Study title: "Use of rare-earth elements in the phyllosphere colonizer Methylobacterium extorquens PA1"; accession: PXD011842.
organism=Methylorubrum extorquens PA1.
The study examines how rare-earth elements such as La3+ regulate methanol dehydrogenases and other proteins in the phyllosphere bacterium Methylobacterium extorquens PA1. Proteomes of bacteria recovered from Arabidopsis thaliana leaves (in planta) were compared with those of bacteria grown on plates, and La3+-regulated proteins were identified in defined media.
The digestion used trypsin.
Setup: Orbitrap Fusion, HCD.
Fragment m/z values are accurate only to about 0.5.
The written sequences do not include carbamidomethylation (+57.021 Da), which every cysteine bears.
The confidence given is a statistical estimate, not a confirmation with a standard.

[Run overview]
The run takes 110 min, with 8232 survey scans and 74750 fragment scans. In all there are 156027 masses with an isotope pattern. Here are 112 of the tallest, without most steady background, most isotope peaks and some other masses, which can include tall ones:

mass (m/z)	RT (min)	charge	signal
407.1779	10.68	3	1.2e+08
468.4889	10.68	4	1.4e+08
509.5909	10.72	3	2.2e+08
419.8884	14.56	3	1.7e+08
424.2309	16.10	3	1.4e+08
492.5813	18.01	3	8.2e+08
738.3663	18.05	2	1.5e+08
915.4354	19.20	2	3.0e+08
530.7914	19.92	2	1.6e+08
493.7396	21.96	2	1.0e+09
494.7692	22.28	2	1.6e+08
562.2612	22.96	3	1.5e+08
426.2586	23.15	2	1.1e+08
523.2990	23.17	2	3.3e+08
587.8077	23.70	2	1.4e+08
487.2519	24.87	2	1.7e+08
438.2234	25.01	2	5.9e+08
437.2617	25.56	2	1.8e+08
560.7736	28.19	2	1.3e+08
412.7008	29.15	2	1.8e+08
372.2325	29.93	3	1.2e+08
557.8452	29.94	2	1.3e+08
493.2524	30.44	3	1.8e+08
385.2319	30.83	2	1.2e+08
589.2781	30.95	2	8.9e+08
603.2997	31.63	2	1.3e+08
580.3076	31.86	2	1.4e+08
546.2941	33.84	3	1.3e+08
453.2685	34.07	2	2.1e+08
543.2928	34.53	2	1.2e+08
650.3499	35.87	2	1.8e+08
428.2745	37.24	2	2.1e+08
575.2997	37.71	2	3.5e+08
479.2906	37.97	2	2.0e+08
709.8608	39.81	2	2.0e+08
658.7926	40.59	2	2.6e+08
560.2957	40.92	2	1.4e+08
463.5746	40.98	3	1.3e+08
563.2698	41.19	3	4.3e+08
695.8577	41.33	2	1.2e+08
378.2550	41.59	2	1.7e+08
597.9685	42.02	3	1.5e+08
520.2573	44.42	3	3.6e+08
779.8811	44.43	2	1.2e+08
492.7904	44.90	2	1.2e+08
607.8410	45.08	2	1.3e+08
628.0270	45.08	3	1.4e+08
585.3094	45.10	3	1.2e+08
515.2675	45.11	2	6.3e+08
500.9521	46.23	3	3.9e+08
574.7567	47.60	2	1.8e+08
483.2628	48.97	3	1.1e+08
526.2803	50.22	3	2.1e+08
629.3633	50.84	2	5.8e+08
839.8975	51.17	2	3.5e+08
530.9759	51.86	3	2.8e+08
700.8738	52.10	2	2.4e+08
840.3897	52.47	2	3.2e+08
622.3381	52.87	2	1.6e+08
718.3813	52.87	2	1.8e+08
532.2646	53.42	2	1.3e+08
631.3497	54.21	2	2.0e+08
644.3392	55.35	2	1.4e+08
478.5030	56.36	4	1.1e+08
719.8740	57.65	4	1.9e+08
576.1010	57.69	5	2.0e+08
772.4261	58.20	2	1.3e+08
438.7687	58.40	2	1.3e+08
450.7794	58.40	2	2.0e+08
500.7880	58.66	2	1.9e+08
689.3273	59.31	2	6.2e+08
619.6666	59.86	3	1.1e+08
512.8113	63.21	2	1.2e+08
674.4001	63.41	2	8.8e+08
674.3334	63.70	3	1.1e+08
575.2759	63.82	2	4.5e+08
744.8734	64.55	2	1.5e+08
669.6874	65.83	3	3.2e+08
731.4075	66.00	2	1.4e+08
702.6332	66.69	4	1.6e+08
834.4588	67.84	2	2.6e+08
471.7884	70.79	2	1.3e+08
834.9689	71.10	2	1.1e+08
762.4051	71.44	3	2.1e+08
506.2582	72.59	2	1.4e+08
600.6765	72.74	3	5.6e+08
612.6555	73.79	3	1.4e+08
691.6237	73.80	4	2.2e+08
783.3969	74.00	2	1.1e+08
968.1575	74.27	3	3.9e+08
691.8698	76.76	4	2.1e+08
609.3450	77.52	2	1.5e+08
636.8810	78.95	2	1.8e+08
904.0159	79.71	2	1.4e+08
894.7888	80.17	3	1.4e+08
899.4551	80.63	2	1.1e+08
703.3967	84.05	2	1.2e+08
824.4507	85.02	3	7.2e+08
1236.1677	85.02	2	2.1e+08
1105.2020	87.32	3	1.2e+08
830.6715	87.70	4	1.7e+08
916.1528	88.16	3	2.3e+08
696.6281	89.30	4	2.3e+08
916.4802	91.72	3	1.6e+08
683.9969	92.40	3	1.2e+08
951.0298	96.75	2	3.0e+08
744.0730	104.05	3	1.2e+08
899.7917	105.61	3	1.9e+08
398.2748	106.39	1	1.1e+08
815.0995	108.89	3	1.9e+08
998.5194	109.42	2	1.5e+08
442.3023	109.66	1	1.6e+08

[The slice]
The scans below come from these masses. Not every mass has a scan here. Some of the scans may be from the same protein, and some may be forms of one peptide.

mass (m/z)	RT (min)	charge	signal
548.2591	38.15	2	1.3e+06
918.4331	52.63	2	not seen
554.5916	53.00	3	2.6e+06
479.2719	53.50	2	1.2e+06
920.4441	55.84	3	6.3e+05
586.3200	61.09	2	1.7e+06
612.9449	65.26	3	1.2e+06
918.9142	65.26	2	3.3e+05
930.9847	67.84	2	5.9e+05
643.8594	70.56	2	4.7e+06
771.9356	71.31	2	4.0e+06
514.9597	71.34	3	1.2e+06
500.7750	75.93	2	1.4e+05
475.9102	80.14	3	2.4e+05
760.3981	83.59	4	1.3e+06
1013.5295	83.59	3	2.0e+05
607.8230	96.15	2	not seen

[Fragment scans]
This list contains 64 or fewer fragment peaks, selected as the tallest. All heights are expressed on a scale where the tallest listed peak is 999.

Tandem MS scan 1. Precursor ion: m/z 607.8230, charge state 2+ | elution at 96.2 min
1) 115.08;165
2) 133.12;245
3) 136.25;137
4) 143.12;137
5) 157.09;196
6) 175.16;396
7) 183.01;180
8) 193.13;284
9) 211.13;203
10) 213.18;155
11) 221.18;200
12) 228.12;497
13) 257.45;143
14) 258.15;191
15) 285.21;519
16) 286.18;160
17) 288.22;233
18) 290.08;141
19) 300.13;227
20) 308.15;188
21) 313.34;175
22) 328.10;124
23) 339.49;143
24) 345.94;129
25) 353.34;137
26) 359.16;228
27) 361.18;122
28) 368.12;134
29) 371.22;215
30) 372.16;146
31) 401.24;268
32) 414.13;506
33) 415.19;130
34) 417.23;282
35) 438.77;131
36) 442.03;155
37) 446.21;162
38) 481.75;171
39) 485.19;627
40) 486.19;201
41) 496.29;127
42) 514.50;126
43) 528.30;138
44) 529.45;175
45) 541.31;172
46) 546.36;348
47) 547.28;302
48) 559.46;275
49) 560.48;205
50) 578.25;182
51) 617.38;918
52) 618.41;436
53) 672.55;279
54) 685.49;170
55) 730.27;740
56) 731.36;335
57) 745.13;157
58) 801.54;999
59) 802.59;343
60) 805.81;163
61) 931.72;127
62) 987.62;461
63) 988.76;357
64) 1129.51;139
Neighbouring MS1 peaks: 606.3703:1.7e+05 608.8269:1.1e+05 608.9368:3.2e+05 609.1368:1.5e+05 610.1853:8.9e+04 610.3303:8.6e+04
Assignment: (carb)-ALGEALAEELR
Confidence in the match: strong
Other candidates: none in contention
Source protein: Arginine--tRNA ligase (argS, A9W7L3, Methylorubrum extorquens)
Fragment matches:
| m/z | ion |
|---|---|
| 175.16 | y1 |
| 288.22 | y2 |
| 417.23 | y3 |
| 546.36 | y4 |
| 617.38 | y5 |
| 730.27 | y6 |
| 801.54 | y7 |
| 401.24 | y7^2+ |
| 987.62 | y9 |
| 115.08 | b1 |
| 228.12 | b2 |
| 285.21 | b3 |
| 414.13 | b4 |
| 485.19 | b5 |
| 157.09 | y1-H2O |
| 528.30 | y4-H2O |
| 415.19 | b4 M+1 |
| 486.19 | b5 M+1 |
| 618.41 | y5 M+1 |
| 731.36 | y6 M+1 |
| 802.59 | y7 M+1 |
| 988.76 | y9 M+1 |

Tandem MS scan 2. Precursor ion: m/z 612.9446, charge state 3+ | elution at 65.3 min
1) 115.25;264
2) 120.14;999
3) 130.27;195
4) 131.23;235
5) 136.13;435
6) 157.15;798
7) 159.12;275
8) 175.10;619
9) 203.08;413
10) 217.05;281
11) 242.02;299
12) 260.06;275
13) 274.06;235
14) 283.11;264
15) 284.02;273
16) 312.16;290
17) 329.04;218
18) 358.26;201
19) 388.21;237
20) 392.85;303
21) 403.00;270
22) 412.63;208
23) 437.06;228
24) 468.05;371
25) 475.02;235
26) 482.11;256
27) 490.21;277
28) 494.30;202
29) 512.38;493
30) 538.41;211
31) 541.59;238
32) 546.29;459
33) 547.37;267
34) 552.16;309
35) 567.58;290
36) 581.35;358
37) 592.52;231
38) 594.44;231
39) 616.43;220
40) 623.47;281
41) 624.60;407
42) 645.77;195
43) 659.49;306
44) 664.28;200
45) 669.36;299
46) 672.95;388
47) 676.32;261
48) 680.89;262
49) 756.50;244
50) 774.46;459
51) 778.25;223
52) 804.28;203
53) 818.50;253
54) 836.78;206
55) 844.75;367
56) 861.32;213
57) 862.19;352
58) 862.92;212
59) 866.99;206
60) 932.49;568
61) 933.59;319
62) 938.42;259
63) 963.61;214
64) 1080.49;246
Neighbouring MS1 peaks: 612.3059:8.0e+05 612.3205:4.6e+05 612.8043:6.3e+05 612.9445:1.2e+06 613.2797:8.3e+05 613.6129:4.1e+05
Assignment: SDGSFTYFASDIAYHR
Confidence in the match: very strong
Other candidates: none in contention
Source protein: Arginine--tRNA ligase (argS, A9W7L3, Methylorubrum extorquens)
Fragment matches:
| m/z | ion |
|---|---|
| 175.10 | y1 |
| 312.16 | y2 |
| 546.29 | y4 |
| 659.49 | y5 |
| 774.46 | y6 |
| 861.32 | y7 |
| 932.49 | y8 |
| 203.08 | b2 |
| 260.06 | b3 |
| 494.30 | b5 |
| 157.15 | y1-H2O |
| 242.02 | b3-H2O |
| 329.04 | b4-H2O |
| 120.14 | F immonium |
| 136.13 | Y immonium |
| 933.59 | y8 M+1 |

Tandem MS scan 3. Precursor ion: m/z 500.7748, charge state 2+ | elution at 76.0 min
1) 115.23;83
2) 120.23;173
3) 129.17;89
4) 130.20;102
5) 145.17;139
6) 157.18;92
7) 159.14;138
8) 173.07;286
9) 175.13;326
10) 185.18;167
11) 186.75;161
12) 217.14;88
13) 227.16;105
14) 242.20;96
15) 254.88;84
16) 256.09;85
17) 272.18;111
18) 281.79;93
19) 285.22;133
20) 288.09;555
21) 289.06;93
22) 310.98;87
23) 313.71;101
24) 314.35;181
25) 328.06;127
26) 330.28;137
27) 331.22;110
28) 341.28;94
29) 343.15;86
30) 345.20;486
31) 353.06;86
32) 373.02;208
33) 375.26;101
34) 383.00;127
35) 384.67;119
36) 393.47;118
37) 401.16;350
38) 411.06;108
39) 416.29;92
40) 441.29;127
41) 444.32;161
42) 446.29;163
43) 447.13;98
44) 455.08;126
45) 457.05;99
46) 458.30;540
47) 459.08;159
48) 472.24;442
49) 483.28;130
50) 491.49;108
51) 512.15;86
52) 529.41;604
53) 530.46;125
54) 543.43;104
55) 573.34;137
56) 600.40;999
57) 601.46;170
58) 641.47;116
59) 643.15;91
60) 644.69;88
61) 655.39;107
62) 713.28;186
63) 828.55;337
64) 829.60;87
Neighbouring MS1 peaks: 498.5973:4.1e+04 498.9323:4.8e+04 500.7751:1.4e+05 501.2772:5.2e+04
Assignment: (carb)-EDLAAIGIR
Confidence in the match: strong
Other candidates: none in contention
Source protein: Arginine--tRNA ligase (argS, A9W7L3, Methylorubrum extorquens)
Fragment matches:
| m/z | ion |
|---|---|
| 175.13 | y1 |
| 345.20 | y3 |
| 458.30 | y4 |
| 529.41 | y5 |
| 600.40 | y6 |
| 828.55 | y8 |
| 173.07 | b1 |
| 288.09 | b2 |
| 401.16 | b3 |
| 472.24 | b4 |
| 713.28 | b7 |
| 441.29 | y4-NH3 |
| 530.46 | y5 M+1 |
| 601.46 | y6 M+1 |
| 829.60 | y8 M+1 |

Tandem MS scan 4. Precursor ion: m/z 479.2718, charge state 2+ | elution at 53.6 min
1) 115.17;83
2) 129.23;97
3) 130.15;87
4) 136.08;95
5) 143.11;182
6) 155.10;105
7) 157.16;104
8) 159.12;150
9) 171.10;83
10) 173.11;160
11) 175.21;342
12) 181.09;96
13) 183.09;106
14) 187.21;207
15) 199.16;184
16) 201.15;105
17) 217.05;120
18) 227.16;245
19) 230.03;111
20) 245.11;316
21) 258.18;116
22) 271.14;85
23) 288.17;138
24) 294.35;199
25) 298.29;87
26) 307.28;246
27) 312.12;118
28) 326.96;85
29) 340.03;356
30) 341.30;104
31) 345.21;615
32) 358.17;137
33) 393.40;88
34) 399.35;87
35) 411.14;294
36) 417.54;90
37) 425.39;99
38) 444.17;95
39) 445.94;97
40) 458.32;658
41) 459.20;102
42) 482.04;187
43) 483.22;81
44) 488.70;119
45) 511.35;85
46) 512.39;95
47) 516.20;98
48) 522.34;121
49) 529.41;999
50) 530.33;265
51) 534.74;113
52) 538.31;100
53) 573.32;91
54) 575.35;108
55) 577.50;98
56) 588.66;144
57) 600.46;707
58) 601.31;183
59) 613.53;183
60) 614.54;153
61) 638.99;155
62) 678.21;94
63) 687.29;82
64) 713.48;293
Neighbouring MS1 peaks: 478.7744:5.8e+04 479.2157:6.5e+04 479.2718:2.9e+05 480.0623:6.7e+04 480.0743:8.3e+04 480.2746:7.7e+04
Compared with scan 3, the neutral mass is about 43.01 Da lighter. Shared peaks include scan 3's y1, y3, y4, y5 and y6. Shifted by that mass: that scan's b2 to 245.11, b3 to 358.17.
Assignment: EDLAAIGIR
Confidence in the match: very strong
Other candidates: none in contention
Source protein: Arginine--tRNA ligase (argS, A9W7L3, Methylorubrum extorquens)
Fragment matches:
| m/z | ion |
|---|---|
| 175.21 | y1 |
| 288.17 | y2 |
| 345.21 | y3 |
| 458.32 | y4 |
| 529.41 | y5 |
| 600.46 | y6 |
| 713.48 | y7 |
| 245.11 | b2 |
| 358.17 | b3 |
| 157.16 | y1-H2O |
| 512.39 | y5-NH3 |
| 227.16 | b2-H2O |
| 217.05 | a2 |
| 459.20 | y4 M+1 |
| 530.33 | y5 M+1 |
| 601.31 | y6 M+1 |

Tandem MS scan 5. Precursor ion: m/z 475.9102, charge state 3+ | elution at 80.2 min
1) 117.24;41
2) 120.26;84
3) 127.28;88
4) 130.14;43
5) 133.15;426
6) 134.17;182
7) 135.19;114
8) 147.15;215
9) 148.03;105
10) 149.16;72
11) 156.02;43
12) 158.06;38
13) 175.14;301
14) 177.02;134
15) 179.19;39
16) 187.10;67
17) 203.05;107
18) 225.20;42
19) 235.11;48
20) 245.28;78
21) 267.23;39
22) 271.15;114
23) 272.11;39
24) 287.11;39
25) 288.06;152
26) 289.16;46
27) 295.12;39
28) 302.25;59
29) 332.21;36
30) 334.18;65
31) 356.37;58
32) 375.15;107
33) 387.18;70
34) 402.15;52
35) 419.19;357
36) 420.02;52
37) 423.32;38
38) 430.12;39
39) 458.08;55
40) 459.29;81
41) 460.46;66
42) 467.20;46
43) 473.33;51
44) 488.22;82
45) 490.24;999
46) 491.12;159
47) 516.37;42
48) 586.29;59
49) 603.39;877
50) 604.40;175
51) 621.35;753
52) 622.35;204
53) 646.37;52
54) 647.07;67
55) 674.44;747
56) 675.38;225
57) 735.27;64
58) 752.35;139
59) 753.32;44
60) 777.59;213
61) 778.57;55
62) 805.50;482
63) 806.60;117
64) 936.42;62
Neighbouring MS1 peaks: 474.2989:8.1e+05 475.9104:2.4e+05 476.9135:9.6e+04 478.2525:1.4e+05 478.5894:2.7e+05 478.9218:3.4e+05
Assignment: RFAIDAMMAMIR
Confidence in the match: very strong
Other candidates: none in contention
Source protein: Arginine--tRNA ligase (argS, A9W7L3, Methylorubrum extorquens)
Fragment matches:
| m/z | ion |
|---|---|
| 175.14 | y1 |
| 288.06 | y2 |
| 419.19 | y3 |
| 490.24 | y4 |
| 621.35 | y5 |
| 752.35 | y6 |
| 375.15 | b3 |
| 488.22 | b4 |
| 603.39 | b5 |
| 674.44 | b6 |
| 805.50 | b7 |
| 936.42 | b8 |
| 158.06 | y1-NH3 |
| 271.15 | y2-NH3 |
| 473.33 | y4-NH3 |
| 287.11 | b2-NH3 |
| 586.29 | b5-NH3 |
| 120.26 | F immonium |
| 420.02 | y3 M+1 |
| 491.12 | y4 M+1 |
| 604.40 | b5 M+1 |
| 622.35 | y5 M+1 |
| 675.38 | b6 M+1 |
| 753.32 | y6 M+1 |
| 806.60 | b7 M+1 |

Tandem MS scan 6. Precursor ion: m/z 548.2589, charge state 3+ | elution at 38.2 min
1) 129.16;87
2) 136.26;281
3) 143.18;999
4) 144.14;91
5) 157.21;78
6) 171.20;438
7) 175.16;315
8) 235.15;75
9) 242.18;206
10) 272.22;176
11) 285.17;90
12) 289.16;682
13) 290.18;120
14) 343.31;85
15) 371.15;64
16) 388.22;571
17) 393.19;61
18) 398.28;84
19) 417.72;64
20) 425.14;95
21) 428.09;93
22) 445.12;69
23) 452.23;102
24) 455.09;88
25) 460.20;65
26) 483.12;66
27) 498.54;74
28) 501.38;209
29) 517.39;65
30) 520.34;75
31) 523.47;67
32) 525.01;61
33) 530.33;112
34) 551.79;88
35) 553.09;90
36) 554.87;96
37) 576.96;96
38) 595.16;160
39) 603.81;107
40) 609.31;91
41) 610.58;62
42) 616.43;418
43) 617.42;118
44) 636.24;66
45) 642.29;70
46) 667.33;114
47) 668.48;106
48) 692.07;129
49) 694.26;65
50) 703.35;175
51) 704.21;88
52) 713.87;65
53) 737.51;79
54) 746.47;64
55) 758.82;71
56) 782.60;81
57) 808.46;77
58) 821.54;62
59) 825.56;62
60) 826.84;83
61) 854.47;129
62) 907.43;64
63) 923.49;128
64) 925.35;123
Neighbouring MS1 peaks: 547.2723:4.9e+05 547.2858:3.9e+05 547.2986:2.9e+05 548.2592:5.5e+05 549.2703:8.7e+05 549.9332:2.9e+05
Assignment: no confident match

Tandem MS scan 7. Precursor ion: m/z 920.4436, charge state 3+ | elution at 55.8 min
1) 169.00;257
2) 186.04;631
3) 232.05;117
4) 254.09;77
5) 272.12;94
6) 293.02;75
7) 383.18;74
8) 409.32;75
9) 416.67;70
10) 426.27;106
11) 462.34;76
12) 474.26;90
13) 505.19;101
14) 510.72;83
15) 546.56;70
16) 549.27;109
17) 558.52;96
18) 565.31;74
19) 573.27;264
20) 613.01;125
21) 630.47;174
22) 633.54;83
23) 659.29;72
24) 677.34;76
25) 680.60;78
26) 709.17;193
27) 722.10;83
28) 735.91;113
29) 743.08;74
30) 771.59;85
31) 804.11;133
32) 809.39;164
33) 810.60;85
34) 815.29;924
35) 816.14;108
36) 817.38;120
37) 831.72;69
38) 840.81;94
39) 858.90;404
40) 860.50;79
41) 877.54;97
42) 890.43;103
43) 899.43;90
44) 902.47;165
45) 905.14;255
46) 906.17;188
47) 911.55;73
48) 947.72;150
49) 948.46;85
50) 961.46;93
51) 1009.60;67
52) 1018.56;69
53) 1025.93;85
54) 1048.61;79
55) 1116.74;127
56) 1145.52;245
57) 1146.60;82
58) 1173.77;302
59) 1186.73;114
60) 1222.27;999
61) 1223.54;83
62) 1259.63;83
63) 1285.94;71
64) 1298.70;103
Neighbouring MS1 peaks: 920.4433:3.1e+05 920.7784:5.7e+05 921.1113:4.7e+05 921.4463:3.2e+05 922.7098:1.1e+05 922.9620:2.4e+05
Assignment: GQMPGGPVNIEYVSANPTGPMHVGHGR
Confidence in the match: very strong
Other candidates: none in contention
Source protein: Arginine--tRNA ligase (argS, A9W7L3, Methylorubrum extorquens)
Fragment matches:
| m/z | ion |
|---|---|
| 232.05 | y2 |
| 426.27 | y4 |
| 890.43 | y8 |
| 474.26 | y9^2+ |
| 1048.61 | y10 |
| 1145.52 | y11 |
| 573.27 | y11^2+ |
| 1259.63 | y12 |
| 630.47 | y12^2+ |
| 709.17 | y14^2+ |
| 840.81 | y16^2+ |
| 905.14 | y17^2+ |
| 961.46 | y18^2+ |
| 1018.56 | y19^2+ |
| 1116.74 | y21^2+ |
| 1173.77 | y23^2+ |
| 1222.27 | y24^2+ |
| 815.29 | y24^3+ |
| 858.90 | y25^3+ |
| 186.04 | b2 |
| 1009.60 | y19-H2O^2+ |
| 169.00 | b2-NH3 |
| 1146.60 | y11 M+1 |

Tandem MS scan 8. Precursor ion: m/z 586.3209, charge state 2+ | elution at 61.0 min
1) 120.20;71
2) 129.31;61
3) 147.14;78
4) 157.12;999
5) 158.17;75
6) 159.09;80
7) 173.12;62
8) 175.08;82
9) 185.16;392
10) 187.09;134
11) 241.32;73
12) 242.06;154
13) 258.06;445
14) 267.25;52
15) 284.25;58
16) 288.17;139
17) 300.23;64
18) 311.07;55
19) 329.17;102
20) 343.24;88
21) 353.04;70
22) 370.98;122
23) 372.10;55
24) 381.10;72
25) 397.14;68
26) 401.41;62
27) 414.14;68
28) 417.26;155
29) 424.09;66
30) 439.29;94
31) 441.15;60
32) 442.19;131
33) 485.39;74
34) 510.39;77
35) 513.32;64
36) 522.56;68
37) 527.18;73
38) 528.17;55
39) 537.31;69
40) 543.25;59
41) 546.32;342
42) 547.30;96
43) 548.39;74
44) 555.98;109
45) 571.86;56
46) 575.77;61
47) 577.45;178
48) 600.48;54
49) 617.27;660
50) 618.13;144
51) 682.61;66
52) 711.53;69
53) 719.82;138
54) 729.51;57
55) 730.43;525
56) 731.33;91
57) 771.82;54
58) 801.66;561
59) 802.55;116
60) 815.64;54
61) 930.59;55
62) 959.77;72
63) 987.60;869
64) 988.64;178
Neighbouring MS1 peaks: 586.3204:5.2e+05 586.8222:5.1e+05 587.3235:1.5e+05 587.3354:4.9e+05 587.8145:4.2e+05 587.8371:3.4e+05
Relative to scan 1, this peptide measures about 43.00 Da lighter. The peaks in common include that scan's y2, y3, y4, y5, y6, y7, y7^2+ and y9. Shifted by that mass: that scan's b2 to 185.16, b3 to 242.06, b5 to 442.19.
Assignment: ALGEALAEELR
Confidence in the match: very strong
Other candidates: none in contention
Source protein: Arginine--tRNA ligase (argS, A9W7L3, Methylorubrum extorquens)
Fragment matches:
| m/z | ion |
|---|---|
| 175.08 | y1 |
| 288.17 | y2 |
| 417.26 | y3 |
| 546.32 | y4 |
| 617.27 | y5 |
| 730.43 | y6 |
| 801.66 | y7 |
| 401.41 | y7^2+ |
| 930.59 | y8 |
| 987.60 | y9 |
| 185.16 | b2 |
| 242.06 | b3 |
| 442.19 | b5 |
| 537.31 | b6-H2O |
| 343.24 | a4 |
| 157.12 | a2 or y1-H2O |
| 577.45 | precursor-H2O^2+ |
| 547.30 | y4 M+1 |
| 618.13 | y5 M+1 |
| 731.33 | y6 M+1 |
| 802.55 | y7 M+1 |
| 988.64 | y9 M+1 |

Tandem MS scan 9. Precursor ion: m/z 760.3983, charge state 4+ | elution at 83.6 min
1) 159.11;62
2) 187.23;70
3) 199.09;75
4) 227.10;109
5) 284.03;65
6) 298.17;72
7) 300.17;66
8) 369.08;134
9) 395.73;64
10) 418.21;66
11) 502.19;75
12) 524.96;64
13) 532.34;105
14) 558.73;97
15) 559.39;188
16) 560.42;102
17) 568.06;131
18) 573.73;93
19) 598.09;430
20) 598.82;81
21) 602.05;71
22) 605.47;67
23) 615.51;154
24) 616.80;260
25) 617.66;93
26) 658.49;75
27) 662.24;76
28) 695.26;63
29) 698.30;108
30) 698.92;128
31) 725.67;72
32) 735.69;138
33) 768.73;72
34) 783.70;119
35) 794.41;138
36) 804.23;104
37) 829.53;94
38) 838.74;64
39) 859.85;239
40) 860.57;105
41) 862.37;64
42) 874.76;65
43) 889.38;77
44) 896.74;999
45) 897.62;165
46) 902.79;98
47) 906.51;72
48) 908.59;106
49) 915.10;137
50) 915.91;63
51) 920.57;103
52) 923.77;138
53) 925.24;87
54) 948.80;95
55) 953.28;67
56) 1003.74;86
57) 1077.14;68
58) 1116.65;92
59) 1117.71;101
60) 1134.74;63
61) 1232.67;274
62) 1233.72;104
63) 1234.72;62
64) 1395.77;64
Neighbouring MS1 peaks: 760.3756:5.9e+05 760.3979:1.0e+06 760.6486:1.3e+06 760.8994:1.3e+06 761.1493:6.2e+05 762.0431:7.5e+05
Assignment: YREALGETITIPEGLYPGDYLKPVGMR
Confidence in the match: strong
Other candidates: none in contention
Source protein: Arginine--tRNA ligase (argS, A9W7L3, Methylorubrum extorquens)
Fragment matches:
| m/z | ion |
|---|---|
| 559.39 | y5 |
| 1232.67 | y11 |
| 616.80 | y11^2+ |
| 1395.77 | y12 |
| 783.70 | y14^2+ |
| 896.74 | y16^2+ |
| 598.09 | y16^3+ |
| 1003.74 | y18^2+ |
| 920.57 | b8 |
| 1134.74 | b10 |
| 568.06 | b10^2+ |
| 859.85 | b23^3+ |
| 502.19 | b4-H2O |
| 1116.65 | b10-H2O |
| 605.47 | a5 |
| 615.51 | b5-H2O or b11-H2O^2+ |
| 1117.71 | b10-NH3 or y10-H2O |
| 1233.72 | y11 M+1 |

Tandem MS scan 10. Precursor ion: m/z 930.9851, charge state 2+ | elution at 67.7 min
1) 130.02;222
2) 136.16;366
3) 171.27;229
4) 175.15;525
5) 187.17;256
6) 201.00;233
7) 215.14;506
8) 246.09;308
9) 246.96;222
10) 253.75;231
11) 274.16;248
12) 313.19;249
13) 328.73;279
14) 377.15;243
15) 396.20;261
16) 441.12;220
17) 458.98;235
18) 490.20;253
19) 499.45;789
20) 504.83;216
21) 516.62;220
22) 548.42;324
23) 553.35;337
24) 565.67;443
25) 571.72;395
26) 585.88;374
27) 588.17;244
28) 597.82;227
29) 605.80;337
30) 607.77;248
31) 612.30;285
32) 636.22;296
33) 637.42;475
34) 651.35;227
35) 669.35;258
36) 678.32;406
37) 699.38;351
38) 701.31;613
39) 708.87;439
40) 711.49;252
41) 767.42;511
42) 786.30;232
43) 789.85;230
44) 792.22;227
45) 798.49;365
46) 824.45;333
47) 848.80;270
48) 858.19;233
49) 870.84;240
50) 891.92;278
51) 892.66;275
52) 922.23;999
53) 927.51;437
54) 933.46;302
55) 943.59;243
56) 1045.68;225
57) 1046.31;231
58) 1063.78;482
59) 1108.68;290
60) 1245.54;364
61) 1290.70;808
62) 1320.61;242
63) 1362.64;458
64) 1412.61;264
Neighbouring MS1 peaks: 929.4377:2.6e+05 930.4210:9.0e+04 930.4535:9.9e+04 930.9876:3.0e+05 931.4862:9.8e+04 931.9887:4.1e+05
Assignment: TLLDQPEHEWLPQVR
Confidence in the match: very strong
Other candidates: none in contention
Source protein: Arginine--tRNA ligase (argS, A9W7L3, Methylorubrum extorquens)
Fragment matches:
| m/z | ion |
|---|---|
| 175.15 | y1 |
| 274.16 | y2 |
| 499.45 | y4 |
| 612.30 | y5 |
| 798.49 | y6 |
| 927.51 | y7 |
| 1290.70 | y10 |
| 767.42 | y12^2+ |
| 215.14 | b2 |
| 1362.64 | b11 |
| 553.35 | b5-H2O |
| 651.35 | b6-NH3 |
| 187.17 | a2 |
| 922.23 | precursor-H2O^2+ |

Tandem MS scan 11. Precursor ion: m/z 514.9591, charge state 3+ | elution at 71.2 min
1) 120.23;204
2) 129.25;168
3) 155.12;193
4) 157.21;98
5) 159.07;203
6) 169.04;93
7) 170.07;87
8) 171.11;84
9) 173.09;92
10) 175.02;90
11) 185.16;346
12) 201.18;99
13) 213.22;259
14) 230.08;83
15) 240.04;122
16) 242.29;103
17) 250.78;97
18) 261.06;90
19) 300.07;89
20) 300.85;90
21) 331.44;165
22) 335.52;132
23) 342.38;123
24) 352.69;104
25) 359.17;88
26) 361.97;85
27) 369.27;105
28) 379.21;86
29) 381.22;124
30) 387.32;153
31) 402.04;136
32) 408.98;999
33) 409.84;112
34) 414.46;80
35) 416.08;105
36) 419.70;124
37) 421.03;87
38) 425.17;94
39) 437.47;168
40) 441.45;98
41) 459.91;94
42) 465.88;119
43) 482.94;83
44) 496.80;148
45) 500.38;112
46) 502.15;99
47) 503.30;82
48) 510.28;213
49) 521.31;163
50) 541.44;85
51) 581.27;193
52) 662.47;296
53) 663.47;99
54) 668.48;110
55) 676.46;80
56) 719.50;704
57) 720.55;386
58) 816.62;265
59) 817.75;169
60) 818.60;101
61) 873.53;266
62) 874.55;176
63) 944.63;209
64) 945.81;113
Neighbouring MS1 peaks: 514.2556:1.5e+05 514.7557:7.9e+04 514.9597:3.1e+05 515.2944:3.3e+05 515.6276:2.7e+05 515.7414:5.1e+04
Assignment: IVEASVAGPGFINLR
Confidence in the match: very strong
Other candidates: none in contention
Source protein: Arginine--tRNA ligase (argS, A9W7L3, Methylorubrum extorquens)
Fragment matches:
| m/z | ion |
|---|---|
| 662.47 | y5 |
| 719.50 | y6 |
| 816.62 | y7 |
| 408.98 | y7^2+ |
| 873.53 | y8 |
| 437.47 | y8^2+ |
| 944.63 | y9 |
| 213.22 | b2 |
| 500.38 | b5 |
| 441.45 | b10^2+ |
| 157.21 | y1-H2O |
| 185.16 | a2 |
| 120.23 | F immonium |
| 663.47 | y5 M+1 |
| 720.55 | y6 M+1 |
| 817.75 | y7 M+1 |
| 874.55 | y8 M+1 |
| 945.81 | y9 M+1 |

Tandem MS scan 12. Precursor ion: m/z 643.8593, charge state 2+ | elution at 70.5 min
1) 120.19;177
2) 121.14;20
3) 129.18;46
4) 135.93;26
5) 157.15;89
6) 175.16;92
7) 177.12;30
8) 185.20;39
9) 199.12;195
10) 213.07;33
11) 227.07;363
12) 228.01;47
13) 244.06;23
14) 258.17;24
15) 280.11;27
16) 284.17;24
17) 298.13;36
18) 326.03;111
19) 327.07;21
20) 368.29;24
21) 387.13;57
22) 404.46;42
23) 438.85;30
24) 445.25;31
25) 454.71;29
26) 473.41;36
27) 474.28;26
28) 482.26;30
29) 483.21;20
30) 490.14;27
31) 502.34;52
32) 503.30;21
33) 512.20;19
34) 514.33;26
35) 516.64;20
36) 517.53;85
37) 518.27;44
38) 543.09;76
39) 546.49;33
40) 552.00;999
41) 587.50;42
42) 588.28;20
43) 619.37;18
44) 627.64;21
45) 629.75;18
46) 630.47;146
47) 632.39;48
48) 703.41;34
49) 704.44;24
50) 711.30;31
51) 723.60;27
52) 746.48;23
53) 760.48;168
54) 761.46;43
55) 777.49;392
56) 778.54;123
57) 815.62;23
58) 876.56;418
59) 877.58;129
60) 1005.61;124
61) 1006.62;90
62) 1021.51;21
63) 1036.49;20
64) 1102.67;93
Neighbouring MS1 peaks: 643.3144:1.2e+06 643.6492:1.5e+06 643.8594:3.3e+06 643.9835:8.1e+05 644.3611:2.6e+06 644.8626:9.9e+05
Assignment: LAPEVFQDVIR
Confidence in the match: very strong
Other candidates: none in contention
Source protein: Arginine--tRNA ligase (argS, A9W7L3, Methylorubrum extorquens)
Fragment matches:
| m/z | ion |
|---|---|
| 175.16 | y1 |
| 502.34 | y4 |
| 630.47 | y5 |
| 777.49 | y6 |
| 876.56 | y7 |
| 438.85 | y7^2+ |
| 1005.61 | y8 |
| 1102.67 | y9 |
| 552.00 | y9^2+ |
| 587.50 | y10^2+ |
| 185.20 | b2 |
| 760.48 | y6-NH3 |
| 157.15 | a2 or y1-H2O |
| 120.19 | F immonium |
| 761.46 | y6-NH3 M+1 |
| 778.54 | y6 M+1 |
| 877.58 | y7 M+1 |
| 1006.62 | y8 M+1 |

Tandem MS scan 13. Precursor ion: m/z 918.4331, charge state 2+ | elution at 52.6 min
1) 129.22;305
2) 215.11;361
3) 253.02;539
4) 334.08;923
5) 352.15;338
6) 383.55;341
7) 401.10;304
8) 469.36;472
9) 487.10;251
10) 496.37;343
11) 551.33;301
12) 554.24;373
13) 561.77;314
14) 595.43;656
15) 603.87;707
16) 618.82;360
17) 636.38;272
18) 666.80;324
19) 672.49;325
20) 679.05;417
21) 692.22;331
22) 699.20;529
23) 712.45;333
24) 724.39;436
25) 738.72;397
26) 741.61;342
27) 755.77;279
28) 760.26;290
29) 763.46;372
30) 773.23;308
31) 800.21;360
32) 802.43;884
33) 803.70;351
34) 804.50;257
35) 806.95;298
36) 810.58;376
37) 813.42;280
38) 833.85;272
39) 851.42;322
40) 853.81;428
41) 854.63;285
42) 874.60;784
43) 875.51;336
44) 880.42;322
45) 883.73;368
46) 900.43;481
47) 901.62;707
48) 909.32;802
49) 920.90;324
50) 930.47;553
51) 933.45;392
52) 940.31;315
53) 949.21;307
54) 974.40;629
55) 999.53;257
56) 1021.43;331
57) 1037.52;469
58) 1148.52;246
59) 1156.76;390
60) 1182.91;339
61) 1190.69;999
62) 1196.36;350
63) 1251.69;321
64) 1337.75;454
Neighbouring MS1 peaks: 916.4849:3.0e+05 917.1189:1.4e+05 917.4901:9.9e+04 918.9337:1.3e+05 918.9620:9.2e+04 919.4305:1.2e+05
Assignment: HDVFFSEATLQGENGGK
Confidence in the match: very strong
Other candidates: none in contention
Source protein: Arginine--tRNA ligase (argS, A9W7L3, Methylorubrum extorquens)
Fragment matches:
| m/z | ion |
|---|---|
| 802.43 | y8 |
| 974.40 | y10 |
| 1190.69 | y12 |
| 1337.75 | y13 |
| 253.02 | b2 |
| 352.15 | b3 |
| 933.45 | b8 |
| 129.22 | y1-H2O |
| 487.10 | y5-NH3 |
| 334.08 | b3-H2O |
| 909.32 | precursor-H2O^2+ |

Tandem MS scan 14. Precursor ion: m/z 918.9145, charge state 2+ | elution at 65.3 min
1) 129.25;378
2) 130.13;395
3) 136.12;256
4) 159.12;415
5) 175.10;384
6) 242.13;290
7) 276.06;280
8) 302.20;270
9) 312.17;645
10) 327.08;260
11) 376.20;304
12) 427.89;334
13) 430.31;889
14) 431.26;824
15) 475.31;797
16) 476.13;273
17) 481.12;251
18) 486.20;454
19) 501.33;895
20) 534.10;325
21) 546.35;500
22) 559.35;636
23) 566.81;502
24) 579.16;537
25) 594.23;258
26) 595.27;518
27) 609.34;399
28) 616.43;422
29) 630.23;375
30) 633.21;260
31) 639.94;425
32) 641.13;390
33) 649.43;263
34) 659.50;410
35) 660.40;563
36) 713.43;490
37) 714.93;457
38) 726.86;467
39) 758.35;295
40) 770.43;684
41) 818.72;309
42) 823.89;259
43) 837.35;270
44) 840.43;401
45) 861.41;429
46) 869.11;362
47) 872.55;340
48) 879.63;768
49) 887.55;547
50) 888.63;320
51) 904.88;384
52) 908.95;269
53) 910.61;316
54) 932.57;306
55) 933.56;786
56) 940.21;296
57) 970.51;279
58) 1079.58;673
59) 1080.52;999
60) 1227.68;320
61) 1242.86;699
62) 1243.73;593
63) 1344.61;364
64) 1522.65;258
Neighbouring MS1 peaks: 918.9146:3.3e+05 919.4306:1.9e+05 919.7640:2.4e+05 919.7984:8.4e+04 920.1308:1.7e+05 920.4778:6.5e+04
The same neutral mass as scan 2, at another charge and at about the same time. Shared peaks include that scan's y2, y4, y5, y7 and y8.
Assignment: SDGSFTYFASDIAYHR
Confidence in the match: very strong
Other candidates: none in contention
Source protein: Arginine--tRNA ligase (argS, A9W7L3, Methylorubrum extorquens)
Fragment matches:
| m/z | ion |
|---|---|
| 312.17 | y2 |
| 475.31 | y3 |
| 546.35 | y4 |
| 659.50 | y5 |
| 861.41 | y7 |
| 932.57 | y8 |
| 1079.58 | y9 |
| 595.27 | b6 |
| 758.35 | b7 |
| 242.13 | b3-H2O |
| 1344.61 | b13-H2O |
| 175.10 | a2 or y1 |
| 136.12 | Y immonium |

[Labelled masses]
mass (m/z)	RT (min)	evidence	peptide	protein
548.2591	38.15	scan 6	unlabelled	-
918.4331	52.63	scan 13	HDVFFSEATLQGENGGK	argS
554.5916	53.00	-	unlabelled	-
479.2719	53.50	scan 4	EDLAAIGIR	argS
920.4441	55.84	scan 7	GQMPGGPVNIEYVSANPTGPMHVGHGR	argS
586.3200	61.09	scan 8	ALGEALAEELR	argS
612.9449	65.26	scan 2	SDGSFTYFASDIAYHR	argS
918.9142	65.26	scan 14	SDGSFTYFASDIAYHR	argS
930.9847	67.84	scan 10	TLLDQPEHEWLPQVR	argS
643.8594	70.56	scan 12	LAPEVFQDVIR	argS
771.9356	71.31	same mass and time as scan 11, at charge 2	IVEASVAGPGFINLR	argS
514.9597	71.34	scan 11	IVEASVAGPGFINLR	argS
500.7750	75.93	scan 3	(carb)-EDLAAIGIR	argS
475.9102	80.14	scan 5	RFAIDAMMAMIR	argS
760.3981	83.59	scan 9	YREALGETITIPEGLYPGDYLKPVGMR	argS
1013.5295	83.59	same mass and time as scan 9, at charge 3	YREALGETITIPEGLYPGDYLKPVGMR	argS
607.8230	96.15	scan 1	(carb)-ALGEALAEELR	argS

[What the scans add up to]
- Scans 1, 2, 3, 4, 5, 7, 8, 9, 10, 11, 12, 13 and 14: 10 peptides of Arginine--tRNA ligase (argS, A9W7L3, Methylorubrum extorquens). These scans cover residues 64-74, 79-104, 116-142, 185-211, 219-271 and 325-340 of its 585 residues.